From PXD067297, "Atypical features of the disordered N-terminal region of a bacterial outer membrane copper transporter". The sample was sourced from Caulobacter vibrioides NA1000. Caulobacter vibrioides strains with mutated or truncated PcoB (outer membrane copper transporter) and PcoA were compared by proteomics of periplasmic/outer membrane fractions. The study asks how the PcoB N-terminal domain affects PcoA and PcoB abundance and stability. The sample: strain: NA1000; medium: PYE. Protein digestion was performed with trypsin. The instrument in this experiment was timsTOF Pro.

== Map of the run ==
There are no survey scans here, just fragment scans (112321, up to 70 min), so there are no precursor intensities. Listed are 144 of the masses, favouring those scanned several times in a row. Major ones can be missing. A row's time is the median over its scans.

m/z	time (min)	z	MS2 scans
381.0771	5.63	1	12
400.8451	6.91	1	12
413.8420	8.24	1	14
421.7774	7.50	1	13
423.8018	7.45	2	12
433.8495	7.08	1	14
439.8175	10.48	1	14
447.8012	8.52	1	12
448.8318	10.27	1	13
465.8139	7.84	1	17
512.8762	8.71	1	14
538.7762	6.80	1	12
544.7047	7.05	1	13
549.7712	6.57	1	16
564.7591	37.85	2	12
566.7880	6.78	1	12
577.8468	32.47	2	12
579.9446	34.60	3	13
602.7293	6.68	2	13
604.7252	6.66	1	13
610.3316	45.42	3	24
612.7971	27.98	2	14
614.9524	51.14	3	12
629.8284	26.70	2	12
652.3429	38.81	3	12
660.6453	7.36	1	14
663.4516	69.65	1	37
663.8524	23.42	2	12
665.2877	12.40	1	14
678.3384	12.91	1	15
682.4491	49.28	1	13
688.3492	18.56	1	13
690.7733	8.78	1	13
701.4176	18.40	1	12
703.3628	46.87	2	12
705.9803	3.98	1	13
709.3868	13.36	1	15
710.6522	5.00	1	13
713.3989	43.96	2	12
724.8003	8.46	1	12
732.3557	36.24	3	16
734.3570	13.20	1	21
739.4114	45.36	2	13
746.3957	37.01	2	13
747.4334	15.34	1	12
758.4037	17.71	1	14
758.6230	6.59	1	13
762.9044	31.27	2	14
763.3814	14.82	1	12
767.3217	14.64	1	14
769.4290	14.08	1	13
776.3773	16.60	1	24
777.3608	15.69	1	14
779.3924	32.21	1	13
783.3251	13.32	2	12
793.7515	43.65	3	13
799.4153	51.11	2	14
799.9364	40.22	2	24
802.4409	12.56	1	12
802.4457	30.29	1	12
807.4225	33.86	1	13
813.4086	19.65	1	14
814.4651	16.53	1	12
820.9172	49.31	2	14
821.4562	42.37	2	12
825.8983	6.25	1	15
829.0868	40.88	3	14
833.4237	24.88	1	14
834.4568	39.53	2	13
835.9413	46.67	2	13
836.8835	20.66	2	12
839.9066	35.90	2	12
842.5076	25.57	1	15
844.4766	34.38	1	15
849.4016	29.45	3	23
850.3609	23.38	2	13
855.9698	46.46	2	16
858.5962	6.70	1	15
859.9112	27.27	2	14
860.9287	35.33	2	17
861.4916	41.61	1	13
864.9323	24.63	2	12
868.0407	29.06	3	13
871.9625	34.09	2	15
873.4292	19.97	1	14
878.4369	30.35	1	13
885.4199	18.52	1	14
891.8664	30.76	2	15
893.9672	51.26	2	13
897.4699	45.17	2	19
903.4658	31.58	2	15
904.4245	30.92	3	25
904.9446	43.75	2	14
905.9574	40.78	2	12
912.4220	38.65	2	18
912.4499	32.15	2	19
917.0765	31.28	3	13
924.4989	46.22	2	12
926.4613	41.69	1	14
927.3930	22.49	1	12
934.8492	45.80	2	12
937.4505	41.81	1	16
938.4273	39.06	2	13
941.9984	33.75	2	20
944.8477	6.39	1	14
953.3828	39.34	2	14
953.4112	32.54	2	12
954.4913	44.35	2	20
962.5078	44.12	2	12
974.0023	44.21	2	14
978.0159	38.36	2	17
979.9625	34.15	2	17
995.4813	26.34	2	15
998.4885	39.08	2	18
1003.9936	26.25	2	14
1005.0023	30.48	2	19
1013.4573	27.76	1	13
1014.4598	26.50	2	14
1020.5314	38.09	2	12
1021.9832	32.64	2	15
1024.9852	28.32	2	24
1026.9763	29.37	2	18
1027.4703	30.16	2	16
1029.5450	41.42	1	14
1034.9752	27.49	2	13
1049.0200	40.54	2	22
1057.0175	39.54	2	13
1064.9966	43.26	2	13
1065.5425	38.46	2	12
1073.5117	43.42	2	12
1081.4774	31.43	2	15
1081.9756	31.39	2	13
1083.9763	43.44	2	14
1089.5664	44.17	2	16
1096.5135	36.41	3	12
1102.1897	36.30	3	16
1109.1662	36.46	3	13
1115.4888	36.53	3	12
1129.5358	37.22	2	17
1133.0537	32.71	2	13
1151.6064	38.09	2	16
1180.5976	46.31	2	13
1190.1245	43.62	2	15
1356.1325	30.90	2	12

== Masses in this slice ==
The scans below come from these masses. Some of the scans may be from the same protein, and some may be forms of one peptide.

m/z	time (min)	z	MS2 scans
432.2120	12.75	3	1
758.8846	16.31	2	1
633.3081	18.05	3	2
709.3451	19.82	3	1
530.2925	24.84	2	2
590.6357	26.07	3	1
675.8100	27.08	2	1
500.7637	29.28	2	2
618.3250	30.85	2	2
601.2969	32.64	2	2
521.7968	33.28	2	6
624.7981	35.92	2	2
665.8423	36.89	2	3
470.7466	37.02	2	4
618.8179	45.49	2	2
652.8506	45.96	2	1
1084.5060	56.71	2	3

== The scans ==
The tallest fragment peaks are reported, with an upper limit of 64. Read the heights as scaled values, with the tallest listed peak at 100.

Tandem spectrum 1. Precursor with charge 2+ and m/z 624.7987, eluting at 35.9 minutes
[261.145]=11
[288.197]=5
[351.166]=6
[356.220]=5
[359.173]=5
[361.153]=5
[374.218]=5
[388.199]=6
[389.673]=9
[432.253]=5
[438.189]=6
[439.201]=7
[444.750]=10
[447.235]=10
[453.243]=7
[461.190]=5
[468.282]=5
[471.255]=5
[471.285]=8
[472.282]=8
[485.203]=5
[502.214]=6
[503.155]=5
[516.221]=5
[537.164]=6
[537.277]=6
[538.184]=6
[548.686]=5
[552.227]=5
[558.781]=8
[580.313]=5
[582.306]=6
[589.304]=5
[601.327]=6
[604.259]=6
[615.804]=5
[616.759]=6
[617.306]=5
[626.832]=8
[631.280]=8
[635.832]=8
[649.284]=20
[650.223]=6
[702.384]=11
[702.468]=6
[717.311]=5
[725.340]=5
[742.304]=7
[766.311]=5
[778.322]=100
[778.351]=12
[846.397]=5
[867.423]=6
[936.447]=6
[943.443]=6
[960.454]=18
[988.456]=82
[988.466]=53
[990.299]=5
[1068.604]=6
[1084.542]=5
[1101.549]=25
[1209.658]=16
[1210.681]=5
Peptide call: KEEDFEPLIE
Certainty: high
What each peak is: b6 778.322; b8 988.466; b9 1101.549; b5 649.284; y2 261.145; b6++ 389.673; y4 471.285; b5-H2O 631.280; b4 502.214; b7++ 438.189; y3-H2O 356.220; p-H2O++ 615.804

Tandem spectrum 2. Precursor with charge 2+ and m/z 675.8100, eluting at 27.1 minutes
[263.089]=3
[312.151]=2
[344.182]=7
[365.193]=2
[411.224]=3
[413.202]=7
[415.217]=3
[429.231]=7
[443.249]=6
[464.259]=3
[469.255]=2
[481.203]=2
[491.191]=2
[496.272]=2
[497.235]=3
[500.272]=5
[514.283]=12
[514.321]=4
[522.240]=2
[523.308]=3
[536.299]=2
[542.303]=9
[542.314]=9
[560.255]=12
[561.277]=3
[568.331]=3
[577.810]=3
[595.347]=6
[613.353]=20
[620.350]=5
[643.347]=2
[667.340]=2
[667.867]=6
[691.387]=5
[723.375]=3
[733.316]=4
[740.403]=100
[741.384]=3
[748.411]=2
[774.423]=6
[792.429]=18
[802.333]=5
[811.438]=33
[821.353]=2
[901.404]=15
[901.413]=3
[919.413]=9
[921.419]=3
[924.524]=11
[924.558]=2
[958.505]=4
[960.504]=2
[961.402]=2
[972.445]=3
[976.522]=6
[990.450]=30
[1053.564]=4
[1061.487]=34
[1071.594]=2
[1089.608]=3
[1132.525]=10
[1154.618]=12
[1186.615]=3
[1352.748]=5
Peptide call: TPNYDAASVAAAAE
Certainty: medium
What each peak is: b11 1061.487; b10 990.450; b9-H2O 901.404; b12 1132.525; b9 919.413; b8-H2O 802.333; b7 733.316; b10-H2O 972.445

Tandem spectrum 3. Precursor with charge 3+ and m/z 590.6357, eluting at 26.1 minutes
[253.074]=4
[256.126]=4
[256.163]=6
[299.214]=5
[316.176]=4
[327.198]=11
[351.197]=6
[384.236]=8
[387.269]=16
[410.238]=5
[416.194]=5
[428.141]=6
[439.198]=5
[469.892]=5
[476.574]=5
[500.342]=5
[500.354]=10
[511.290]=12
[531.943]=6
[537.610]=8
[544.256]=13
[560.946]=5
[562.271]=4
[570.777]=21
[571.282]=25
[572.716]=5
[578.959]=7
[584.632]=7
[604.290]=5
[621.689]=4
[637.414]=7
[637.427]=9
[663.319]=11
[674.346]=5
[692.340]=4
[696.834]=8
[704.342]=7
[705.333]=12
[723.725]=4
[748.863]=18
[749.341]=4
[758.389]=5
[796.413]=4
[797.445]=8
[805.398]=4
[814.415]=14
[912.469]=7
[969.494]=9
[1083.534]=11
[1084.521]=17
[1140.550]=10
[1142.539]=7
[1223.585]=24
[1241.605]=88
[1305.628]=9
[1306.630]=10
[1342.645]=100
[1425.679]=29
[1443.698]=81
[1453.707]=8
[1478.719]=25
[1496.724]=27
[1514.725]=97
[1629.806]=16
Peptide call: AAIATTTGNGDC[Carbamidomethyl]HLVLR
Certainty: high
What each peak is: y12 1342.645; y14 1514.725; y11 1241.605; y13 1443.698; y13-H2O 1425.679; y14-H2O 1496.724; y10++ iso1 571.282; y11-H2O 1223.585; y10++ 570.777; y14-H2O++ 748.863; y3 387.269; y15++ 814.415; b6-H2O 511.290; b4 327.198; y9 1083.534; y12-NH3++ 663.319; y4 500.354; y10 1140.550; y8 969.494; y6 797.445; p-H2O+++ 584.632; y7 912.469; y5 637.414; b3 256.163; b5-H2O 410.238; y10-NH3++ 562.271; y15-H2O++ 805.398

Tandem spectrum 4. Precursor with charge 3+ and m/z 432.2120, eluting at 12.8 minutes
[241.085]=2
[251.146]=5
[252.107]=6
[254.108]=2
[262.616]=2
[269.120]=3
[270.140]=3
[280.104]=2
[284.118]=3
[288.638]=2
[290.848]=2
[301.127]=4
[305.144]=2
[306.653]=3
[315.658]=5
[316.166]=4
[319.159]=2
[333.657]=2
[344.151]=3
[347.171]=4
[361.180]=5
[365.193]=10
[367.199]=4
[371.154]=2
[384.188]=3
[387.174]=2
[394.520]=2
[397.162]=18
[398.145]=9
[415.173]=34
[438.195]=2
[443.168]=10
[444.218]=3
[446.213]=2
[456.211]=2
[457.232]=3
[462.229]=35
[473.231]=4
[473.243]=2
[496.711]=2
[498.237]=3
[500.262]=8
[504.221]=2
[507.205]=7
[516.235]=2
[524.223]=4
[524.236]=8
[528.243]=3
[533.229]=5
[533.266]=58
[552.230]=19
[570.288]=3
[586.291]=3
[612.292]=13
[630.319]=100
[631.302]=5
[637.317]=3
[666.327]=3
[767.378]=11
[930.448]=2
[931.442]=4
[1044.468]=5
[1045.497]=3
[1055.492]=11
Peptide call: IHNYHPATGER
Certainty: high
What each peak is: y6 630.319; y5 533.266; y4 462.229; internal-HNY 415.173; internal-HNYH 552.230; y7 767.378; b3 365.193; internal-HN 252.107; y3 361.180; y6++ 315.658; b2 251.146; y9 1044.468; internal-YH 301.127; y7++ 384.188; y3-NH3 344.151; y4-H2O 444.218; y6-H2O++ 306.653; y8 930.448; y10+++ 394.520; y5-NH3 516.235

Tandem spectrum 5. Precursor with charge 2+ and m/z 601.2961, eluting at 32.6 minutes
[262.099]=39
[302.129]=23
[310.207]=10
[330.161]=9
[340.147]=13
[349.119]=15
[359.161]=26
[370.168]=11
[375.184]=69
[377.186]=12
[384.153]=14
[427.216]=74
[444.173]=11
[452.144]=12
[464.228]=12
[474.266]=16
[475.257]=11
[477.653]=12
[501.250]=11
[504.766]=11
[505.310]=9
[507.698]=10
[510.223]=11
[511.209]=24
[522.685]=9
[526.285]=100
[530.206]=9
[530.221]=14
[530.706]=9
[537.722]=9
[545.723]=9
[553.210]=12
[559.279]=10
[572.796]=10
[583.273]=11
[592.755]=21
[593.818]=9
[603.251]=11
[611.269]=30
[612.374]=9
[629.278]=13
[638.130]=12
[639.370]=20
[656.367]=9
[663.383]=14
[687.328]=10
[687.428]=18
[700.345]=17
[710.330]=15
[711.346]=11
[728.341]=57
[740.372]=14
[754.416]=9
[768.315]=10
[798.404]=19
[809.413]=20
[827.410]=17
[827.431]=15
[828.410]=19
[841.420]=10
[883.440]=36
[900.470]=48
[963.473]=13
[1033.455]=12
Peptide call: SDVPTEVVINE
Certainty: high
What each peak is: internal-PTEVV 526.285; internal-VPTE 427.216; y3 375.184; b7 728.341; y8 900.470; y2 262.099; y8-NH3 883.440; b6-H2O 611.269; b3 302.129; b8-H2O 809.413; internal-PTEVVI 639.370; a7 700.345; b8 827.410; b7-H2O 710.330; b6 629.278

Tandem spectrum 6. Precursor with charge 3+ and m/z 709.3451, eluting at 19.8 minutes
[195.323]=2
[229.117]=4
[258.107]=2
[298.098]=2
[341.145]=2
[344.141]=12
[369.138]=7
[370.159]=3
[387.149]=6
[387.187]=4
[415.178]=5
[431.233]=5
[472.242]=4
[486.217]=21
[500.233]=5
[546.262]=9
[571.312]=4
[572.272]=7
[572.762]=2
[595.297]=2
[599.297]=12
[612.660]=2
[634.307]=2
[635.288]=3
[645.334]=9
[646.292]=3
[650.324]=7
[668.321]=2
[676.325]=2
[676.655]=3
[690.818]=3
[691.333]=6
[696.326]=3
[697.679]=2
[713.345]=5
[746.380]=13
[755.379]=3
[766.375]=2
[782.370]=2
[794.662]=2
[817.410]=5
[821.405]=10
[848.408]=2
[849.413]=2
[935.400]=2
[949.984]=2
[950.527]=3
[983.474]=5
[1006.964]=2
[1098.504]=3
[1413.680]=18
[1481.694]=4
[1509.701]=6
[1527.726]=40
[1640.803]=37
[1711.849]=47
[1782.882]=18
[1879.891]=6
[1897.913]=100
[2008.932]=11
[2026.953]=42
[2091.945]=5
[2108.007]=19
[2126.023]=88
Peptide call: VEDAALNNRPNDATVDAQGR
Certainty: high
What each peak is: y18 1897.913; p 2126.023; y16 1711.849; y19 2026.953; y14 1527.726; y15 1640.803; b5 486.217; y17 1782.882; y13 1413.680; y7 746.380; b6 599.297; b3 344.141; y19-H2O 2008.932; y5 546.262; y6 645.334; y12++ 650.324; y11++ 572.272; y14-H2O 1509.701; internal-EDAA 387.149; y18-H2O 1879.891; y4 431.233; b4 415.178; y8 817.410; b7 713.345; b9 983.474; b2 229.117; b14 1481.694; a4 387.187; b7-NH3 696.326; b12-H2O++ 646.292; y19+++ iso1 676.655; b13++ 690.818; internal-DAA 258.107; b16++ 848.408; b15-NH3++ 782.370; y19+++ 676.325

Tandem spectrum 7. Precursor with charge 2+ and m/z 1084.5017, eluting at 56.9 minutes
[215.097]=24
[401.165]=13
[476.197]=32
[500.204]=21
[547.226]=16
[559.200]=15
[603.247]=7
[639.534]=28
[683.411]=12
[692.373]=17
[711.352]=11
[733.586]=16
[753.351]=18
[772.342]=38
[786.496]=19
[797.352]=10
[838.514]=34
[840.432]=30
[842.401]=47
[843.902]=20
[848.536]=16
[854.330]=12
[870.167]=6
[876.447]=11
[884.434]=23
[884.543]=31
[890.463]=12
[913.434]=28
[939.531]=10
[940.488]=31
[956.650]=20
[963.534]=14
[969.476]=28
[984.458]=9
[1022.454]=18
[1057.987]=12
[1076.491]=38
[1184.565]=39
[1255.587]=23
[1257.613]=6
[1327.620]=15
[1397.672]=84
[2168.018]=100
Peptide call: DVEGEQLAAADETFFADLAR
Certainty: fairly high
What each peak is: p 2168.018; y13 1397.672; b8 842.401; y10 1184.565; y8 940.488; b9 913.434; y16++ 884.434; y11 1255.587; b7-H2O 753.351; y6 692.373; b4 401.165; b10 984.458

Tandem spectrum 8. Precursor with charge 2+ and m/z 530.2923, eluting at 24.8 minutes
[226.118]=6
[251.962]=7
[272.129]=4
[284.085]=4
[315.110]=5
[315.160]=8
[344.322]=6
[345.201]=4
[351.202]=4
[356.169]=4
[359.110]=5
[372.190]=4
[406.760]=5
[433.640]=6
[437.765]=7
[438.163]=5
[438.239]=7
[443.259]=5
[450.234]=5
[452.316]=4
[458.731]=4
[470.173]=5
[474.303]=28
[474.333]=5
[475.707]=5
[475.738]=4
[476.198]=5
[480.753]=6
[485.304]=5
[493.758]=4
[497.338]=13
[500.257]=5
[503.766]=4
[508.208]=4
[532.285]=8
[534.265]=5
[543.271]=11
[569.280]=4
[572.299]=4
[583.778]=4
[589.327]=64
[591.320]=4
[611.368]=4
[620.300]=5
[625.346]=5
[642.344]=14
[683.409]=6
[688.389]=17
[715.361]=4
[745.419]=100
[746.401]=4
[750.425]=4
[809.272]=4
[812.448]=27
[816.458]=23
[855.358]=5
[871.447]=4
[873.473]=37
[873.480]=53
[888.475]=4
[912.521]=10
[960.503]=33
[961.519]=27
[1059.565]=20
Peptide call: VSGAGVDSVIR
Certainty: high
What each peak is: y7 745.419; y5 589.327; y9 873.480; y10 960.503; y4 474.303; y8 816.458; y6 688.389; b4 315.160; y10++ 480.753; b3-H2O 226.118; y5-NH3 572.299; b5 372.190

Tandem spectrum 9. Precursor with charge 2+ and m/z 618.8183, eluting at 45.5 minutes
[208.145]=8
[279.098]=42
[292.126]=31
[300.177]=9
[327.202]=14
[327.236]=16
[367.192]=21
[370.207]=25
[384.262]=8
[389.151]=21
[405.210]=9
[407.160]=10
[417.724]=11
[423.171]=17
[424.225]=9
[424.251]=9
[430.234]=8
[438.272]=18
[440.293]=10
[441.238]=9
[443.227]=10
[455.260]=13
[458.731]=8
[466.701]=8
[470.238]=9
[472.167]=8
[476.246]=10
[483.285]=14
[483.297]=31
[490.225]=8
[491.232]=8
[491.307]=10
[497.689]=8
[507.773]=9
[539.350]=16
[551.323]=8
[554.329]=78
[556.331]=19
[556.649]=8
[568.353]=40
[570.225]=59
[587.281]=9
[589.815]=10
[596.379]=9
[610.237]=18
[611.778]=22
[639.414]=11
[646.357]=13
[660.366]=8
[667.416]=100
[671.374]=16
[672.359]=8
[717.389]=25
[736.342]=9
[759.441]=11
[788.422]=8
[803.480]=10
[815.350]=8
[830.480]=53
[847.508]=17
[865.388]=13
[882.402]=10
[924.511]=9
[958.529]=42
Peptide call: LAAVQALYQME
Certainty: high
What each peak is: b7 667.416; b6 554.329; y4 570.225; b8 830.480; b9 958.529; y2 279.098; b5 483.297; internal-AAVQ 370.207; y3-H2O 389.151; internal-YQM 423.171; y7-NH3 865.388; a7 639.414; y3 407.160; y7 882.402; y6-H2O 736.342

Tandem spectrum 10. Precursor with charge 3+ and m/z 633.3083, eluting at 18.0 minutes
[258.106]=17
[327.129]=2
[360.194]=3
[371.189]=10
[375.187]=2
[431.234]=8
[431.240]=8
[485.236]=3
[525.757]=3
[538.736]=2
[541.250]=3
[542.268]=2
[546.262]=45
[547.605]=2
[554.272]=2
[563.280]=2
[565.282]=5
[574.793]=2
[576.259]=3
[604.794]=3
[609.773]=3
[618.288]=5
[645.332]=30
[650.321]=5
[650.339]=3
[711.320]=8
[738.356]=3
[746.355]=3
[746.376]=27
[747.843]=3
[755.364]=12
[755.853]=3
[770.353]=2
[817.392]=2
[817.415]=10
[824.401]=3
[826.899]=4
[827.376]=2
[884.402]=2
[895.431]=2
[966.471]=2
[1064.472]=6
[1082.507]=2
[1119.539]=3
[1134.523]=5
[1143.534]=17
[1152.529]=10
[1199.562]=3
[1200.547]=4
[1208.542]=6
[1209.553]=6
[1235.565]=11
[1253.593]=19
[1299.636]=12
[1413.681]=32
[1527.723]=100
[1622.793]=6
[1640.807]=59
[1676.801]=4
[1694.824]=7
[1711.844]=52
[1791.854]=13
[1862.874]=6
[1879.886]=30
Compared with scan 6, the neutral mass is about 228.11 Da lighter. The peaks in common include that scan's y6, y7, y8, y12++, y13, y14, y15 and y16. Moved by the same mass: scan 6's b5 to 258.106 (b3 here), b6 to 371.189 (b4 here), b7 to 485.236 (b5 here), b9 to 755.364 (b7 here), b14 to 1253.593 (b12 here).
Peptide call: DAALNNRPNDATVDAQGR
Certainty: high
What each peak is: y14 1527.723; y15 1640.807; y16 1711.844; y5 546.262; y13 1413.681; y6 645.332; y7 746.376; b12 1253.593; b3 258.106; y11 1143.534; b7 755.364; y12 1299.636; b12-H2O 1235.565; b4 371.189; y8 817.415; b11 1152.529; y4 431.234; y16-NH3 1694.824; b10-NH3 1064.472; y15-H2O 1622.793; b11-H2O 1134.523; y12++ 650.321; b12-H2O++ 618.288; y3 360.194; b10++ 541.250; b7-NH3 738.356; y14-NH3++ 755.853; b5 485.236; b9 966.471; internal-PND 327.129; y15+++ 547.605

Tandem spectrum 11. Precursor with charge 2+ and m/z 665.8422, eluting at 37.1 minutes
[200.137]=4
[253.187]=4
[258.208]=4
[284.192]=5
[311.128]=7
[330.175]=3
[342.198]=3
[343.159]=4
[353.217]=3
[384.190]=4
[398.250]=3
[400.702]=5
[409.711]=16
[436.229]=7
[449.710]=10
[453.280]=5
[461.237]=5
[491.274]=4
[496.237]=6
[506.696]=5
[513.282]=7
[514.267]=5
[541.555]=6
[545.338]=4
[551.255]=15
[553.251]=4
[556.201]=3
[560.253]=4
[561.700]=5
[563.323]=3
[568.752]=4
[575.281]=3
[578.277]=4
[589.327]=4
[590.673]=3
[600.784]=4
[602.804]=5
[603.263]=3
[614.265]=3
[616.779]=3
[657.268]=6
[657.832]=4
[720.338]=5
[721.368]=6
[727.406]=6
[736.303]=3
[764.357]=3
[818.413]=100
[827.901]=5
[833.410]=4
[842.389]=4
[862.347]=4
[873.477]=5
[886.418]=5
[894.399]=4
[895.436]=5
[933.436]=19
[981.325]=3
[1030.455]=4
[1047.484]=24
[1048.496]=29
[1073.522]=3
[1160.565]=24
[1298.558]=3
Peptide call: GLINDPGLDGGFR
Certainty: high
What each peak is: y8 818.413; y10 iso1 1048.496; y10 1047.484; y11 1160.565; y9 933.436; y8++ 409.711; y5 551.255; y4 436.229; b5-NH3 496.237; y7 721.368; y8-H2O++ 400.702; b3 284.192; internal-IND 343.159; y10-NH3 1030.455

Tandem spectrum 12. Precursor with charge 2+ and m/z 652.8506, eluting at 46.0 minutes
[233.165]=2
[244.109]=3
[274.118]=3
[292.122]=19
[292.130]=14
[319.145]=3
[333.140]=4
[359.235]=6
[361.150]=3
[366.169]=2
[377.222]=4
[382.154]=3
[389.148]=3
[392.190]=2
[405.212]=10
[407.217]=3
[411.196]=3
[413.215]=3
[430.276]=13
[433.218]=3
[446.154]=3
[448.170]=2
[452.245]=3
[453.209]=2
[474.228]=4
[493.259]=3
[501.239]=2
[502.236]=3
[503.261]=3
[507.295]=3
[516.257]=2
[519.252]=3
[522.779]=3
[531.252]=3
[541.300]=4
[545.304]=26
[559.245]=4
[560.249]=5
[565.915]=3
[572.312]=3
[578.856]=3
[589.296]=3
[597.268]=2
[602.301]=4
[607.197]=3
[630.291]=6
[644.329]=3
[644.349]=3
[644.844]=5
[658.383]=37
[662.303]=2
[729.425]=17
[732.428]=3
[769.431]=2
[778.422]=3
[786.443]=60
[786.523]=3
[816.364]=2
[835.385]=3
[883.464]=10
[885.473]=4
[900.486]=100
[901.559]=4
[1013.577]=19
Peptide call: SGFINGALDAIAR
Certainty: high
What each peak is: y9 900.486; y8 786.443; y6 658.383; y5 545.304; y10 1013.577; y7 729.425; b3 292.130; y4 430.276; b4 405.212; y9-NH3 883.464; y3 359.235; b7-NH3 630.291; b6-NH3 559.245; b5-NH3 502.236; p-NH3++ 644.329; b3-H2O 274.118; y10++ 507.295; y11-NH3++ 572.312; b5 519.252; y8-NH3 769.431; b5-H2O 501.239

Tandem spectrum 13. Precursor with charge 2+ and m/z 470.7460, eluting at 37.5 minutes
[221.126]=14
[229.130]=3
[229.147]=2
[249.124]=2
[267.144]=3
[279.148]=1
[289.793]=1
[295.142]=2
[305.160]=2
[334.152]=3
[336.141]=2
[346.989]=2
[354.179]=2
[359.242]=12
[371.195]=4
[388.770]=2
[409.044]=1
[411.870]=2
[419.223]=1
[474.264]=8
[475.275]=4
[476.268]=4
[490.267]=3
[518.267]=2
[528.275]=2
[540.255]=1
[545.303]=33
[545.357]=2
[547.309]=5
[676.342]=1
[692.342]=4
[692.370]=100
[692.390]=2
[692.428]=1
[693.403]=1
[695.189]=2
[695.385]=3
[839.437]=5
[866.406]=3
Peptide call: TFFADLAR
Certainty: high
What each peak is: y6 692.370; y5 545.303; a2 221.126; y3 359.242; y4 474.264; y7 839.437; y2-NH3 229.130; internal-FF 295.142; b2 249.124; y5-NH3 528.275

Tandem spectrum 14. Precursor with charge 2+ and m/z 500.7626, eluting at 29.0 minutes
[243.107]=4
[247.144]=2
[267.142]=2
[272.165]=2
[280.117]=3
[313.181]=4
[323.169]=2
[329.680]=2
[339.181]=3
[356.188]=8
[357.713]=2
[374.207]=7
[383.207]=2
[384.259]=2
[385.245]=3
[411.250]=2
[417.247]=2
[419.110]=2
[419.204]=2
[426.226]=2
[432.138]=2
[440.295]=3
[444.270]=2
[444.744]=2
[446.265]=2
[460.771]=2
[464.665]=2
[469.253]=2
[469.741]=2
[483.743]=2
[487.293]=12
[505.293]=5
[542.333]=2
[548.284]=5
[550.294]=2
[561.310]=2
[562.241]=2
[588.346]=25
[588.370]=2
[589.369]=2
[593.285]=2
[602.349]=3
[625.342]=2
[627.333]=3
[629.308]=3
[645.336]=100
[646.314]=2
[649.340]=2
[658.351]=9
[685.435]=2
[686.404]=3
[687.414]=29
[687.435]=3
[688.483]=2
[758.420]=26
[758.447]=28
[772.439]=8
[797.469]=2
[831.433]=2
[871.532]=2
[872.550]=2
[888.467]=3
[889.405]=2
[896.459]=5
Peptide call: NQLPMELR
Certainty: fairly high
What each peak is: y5 645.336; y6 758.420; b3 356.188; y4 548.284; b2 243.107; y5-H2O 627.333; y3 417.247; y5++ 323.169

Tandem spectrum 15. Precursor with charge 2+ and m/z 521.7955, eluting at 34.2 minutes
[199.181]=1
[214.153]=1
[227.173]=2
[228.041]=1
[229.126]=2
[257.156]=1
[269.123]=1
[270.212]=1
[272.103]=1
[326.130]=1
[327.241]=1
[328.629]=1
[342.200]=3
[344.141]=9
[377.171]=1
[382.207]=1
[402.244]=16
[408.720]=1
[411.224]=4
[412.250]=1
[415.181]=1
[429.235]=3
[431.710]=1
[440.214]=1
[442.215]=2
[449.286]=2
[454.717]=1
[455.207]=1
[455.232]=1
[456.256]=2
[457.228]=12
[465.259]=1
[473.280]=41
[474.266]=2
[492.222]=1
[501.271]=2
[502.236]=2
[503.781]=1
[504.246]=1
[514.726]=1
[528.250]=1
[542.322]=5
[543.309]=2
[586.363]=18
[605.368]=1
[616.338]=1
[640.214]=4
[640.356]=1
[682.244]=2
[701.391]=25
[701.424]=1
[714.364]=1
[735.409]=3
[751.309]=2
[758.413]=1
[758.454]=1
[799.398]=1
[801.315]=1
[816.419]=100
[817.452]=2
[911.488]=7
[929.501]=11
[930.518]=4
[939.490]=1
Peptide call: LLDDLAGAVR
Certainty: high
What each peak is: y8 816.419; y5 473.280; y7 701.391; y6 586.363; y4 402.244; b4 457.228; y9 929.501; internal-LDD 344.141; y9-H2O 911.488; a4 429.235; b3 342.200; b2 227.173; y5-NH3 456.256; y9++ 465.259; y8-NH3 799.398; y2-NH3 257.156; internal-DDLA 415.181; a2 199.181

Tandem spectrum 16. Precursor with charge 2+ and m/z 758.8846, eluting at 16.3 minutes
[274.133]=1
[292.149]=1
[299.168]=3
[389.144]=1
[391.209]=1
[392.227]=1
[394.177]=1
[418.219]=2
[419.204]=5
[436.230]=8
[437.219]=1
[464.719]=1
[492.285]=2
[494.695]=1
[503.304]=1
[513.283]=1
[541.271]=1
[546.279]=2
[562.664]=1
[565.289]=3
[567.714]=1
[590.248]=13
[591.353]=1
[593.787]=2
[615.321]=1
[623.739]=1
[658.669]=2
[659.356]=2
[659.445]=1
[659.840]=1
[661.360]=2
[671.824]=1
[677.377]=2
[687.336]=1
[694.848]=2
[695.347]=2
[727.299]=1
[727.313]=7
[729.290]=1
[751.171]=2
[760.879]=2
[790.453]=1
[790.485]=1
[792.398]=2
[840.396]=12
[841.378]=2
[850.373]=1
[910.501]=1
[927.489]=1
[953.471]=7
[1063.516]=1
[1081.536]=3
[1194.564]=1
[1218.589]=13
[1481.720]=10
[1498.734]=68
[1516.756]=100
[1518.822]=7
Peptide call: QAVHQILHGQDDR
Certainty: high
What each peak is: p 1516.756; y5 590.248; y10 1218.589; y7 840.396; b4 436.230; y8 953.471; y6 727.313; b4-NH3 419.204; y9 1081.536; b3 299.168; b4-H2O 418.219; b5-H2O 546.279; b6 677.377; b6-H2O 659.356; y12++ iso1 695.347; y12++ 694.848; b7 790.453; b12++ 671.824; y9-H2O 1063.516; b8-NH3 910.501; y9++ 541.271

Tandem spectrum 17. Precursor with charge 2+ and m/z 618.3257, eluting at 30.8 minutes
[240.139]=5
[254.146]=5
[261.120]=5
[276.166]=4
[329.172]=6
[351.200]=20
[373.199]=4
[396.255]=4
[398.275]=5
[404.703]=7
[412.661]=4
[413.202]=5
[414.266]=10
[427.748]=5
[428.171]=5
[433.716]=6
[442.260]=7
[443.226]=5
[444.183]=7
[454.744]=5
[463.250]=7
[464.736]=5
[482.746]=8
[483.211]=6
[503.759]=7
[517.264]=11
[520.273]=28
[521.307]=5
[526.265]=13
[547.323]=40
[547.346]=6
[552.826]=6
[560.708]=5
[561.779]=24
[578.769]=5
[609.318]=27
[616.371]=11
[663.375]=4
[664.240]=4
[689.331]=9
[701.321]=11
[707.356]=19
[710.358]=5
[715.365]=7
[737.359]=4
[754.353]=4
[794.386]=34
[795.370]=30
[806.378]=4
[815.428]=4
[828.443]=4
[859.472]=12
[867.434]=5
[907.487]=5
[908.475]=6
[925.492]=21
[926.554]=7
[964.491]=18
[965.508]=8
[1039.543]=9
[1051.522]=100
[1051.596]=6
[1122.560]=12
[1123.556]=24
Peptide call: LASGLSC[Carbamidomethyl]PVGFK
Certainty: high
What each peak is: y10 1051.522; y5 547.323; y7 794.386; p-H2O++ 609.318; y11++ 561.779; y3 351.200; y6 707.356; y9 964.491; y10++ 526.265; y11 1122.560; y10-H2O++ 517.264; b7 689.331; y9++ 482.746; b5 442.260; b9-H2O 867.434; b3-H2O 254.146; y8 907.487

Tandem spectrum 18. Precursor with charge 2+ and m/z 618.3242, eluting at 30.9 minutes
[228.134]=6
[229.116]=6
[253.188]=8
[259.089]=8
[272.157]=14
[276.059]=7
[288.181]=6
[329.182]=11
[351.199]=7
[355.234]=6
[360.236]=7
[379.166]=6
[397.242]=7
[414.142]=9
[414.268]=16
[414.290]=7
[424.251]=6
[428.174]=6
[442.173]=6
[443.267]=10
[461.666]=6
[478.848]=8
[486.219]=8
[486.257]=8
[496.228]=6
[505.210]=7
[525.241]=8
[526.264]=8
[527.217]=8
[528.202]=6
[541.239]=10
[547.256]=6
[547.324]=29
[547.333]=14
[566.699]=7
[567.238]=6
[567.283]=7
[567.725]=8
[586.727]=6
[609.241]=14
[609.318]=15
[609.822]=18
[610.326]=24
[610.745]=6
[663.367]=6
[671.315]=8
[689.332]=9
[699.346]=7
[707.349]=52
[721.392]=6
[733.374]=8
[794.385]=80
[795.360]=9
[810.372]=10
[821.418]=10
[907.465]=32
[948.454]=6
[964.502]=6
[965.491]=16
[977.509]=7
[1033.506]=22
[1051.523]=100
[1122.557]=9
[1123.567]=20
The same precursor as scan 17 and at about the same time. The peaks in common include that scan's y3, y5, y6, y7, y9, y10, y10++ and y11.
Peptide call: LASGLSC[Carbamidomethyl]PVGFK
Certainty: high
What each peak is: y10 1051.523; y7 794.385; y6 707.349; y8 907.465; y5 547.324; p-NH3++ iso1 610.326; y10-H2O 1033.506; p-NH3++ 609.822; p-H2O++ 609.318; b3 272.157; b4 329.182; y11 1122.557; b7 689.332; y10++ 526.264; b7-H2O 671.315; y3 351.199; b5-H2O 424.251; y9 964.502

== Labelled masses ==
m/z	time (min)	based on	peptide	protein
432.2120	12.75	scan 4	IHNYHPATGER	xylC
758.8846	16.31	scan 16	QAVHQILHGQDDR	Phospho-2-dehydro-3-deoxyheptonate aldolase (A0A0H3C6M7)
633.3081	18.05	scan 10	DAALNNRPNDATVDAQGR	xylC
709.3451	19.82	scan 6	VEDAALNNRPNDATVDAQGR	xylC
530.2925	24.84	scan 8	VSGAGVDSVIR	nusB
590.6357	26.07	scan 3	AAIATTTGNGDC[Carbamidomethyl]HLVLR	Phospho-2-dehydro-3-deoxyheptonate aldolase (A0A0H3C6M7)
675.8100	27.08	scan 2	TPNYDAASVAAAAE (uncertain)	Phospho-2-dehydro-3-deoxyheptonate aldolase (A0A0H3C6M7), if the peptide is right
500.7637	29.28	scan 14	NQLPMELR	flaF
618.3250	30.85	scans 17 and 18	LASGLSC[Carbamidomethyl]PVGFK	Phospho-2-dehydro-3-deoxyheptonate aldolase (A0A0H3C6M7)
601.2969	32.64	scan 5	SDVPTEVVINE	nusB
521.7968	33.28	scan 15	LLDDLAGAVR	Phospho-2-dehydro-3-deoxyheptonate aldolase (A0A0H3C6M7)
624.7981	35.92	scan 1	KEEDFEPLIE	flaF
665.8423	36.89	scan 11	GLINDPGLDGGFR	Phospho-2-dehydro-3-deoxyheptonate aldolase (A0A0H3C6M7)
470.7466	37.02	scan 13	TFFADLAR	nusB
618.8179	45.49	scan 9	LAAVQALYQME	nusB
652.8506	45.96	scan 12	SGFINGALDAIAR	nusB
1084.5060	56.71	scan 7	DVEGEQLAAADETFFADLAR	nusB

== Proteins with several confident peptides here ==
- Scans 1 and 14: 2 peptides of Protein FlaF (flaF, P21295). These scans cover residues 50-57 and 77-86 of its 102 residues.
- Scans 3, 11, 15, 16, 17 and 18: 5 peptides of Phospho-2-dehydro-3-deoxyheptonate aldolase (CCNA_01463, A0A0H3C6M7). These scans cover residues 52-64, 117-129, 186-197, 229-245 and 348-357 of its 369 residues. Scan 2 may belong here too.
- Scans 4, 6 and 10: 3 peptides of D-xylonolactone lactonase (xylC, Q9A9Z1). These scans cover residues 36-46 and 90-109 of its 289 residues.
- Scans 5, 7, 8, 9, 12 and 13: 6 peptides of Transcription antitermination protein NusB (nusB, B8H535). These scans cover residues 14-35, 45-64, 109-119 and 133-145 of its 149 residues.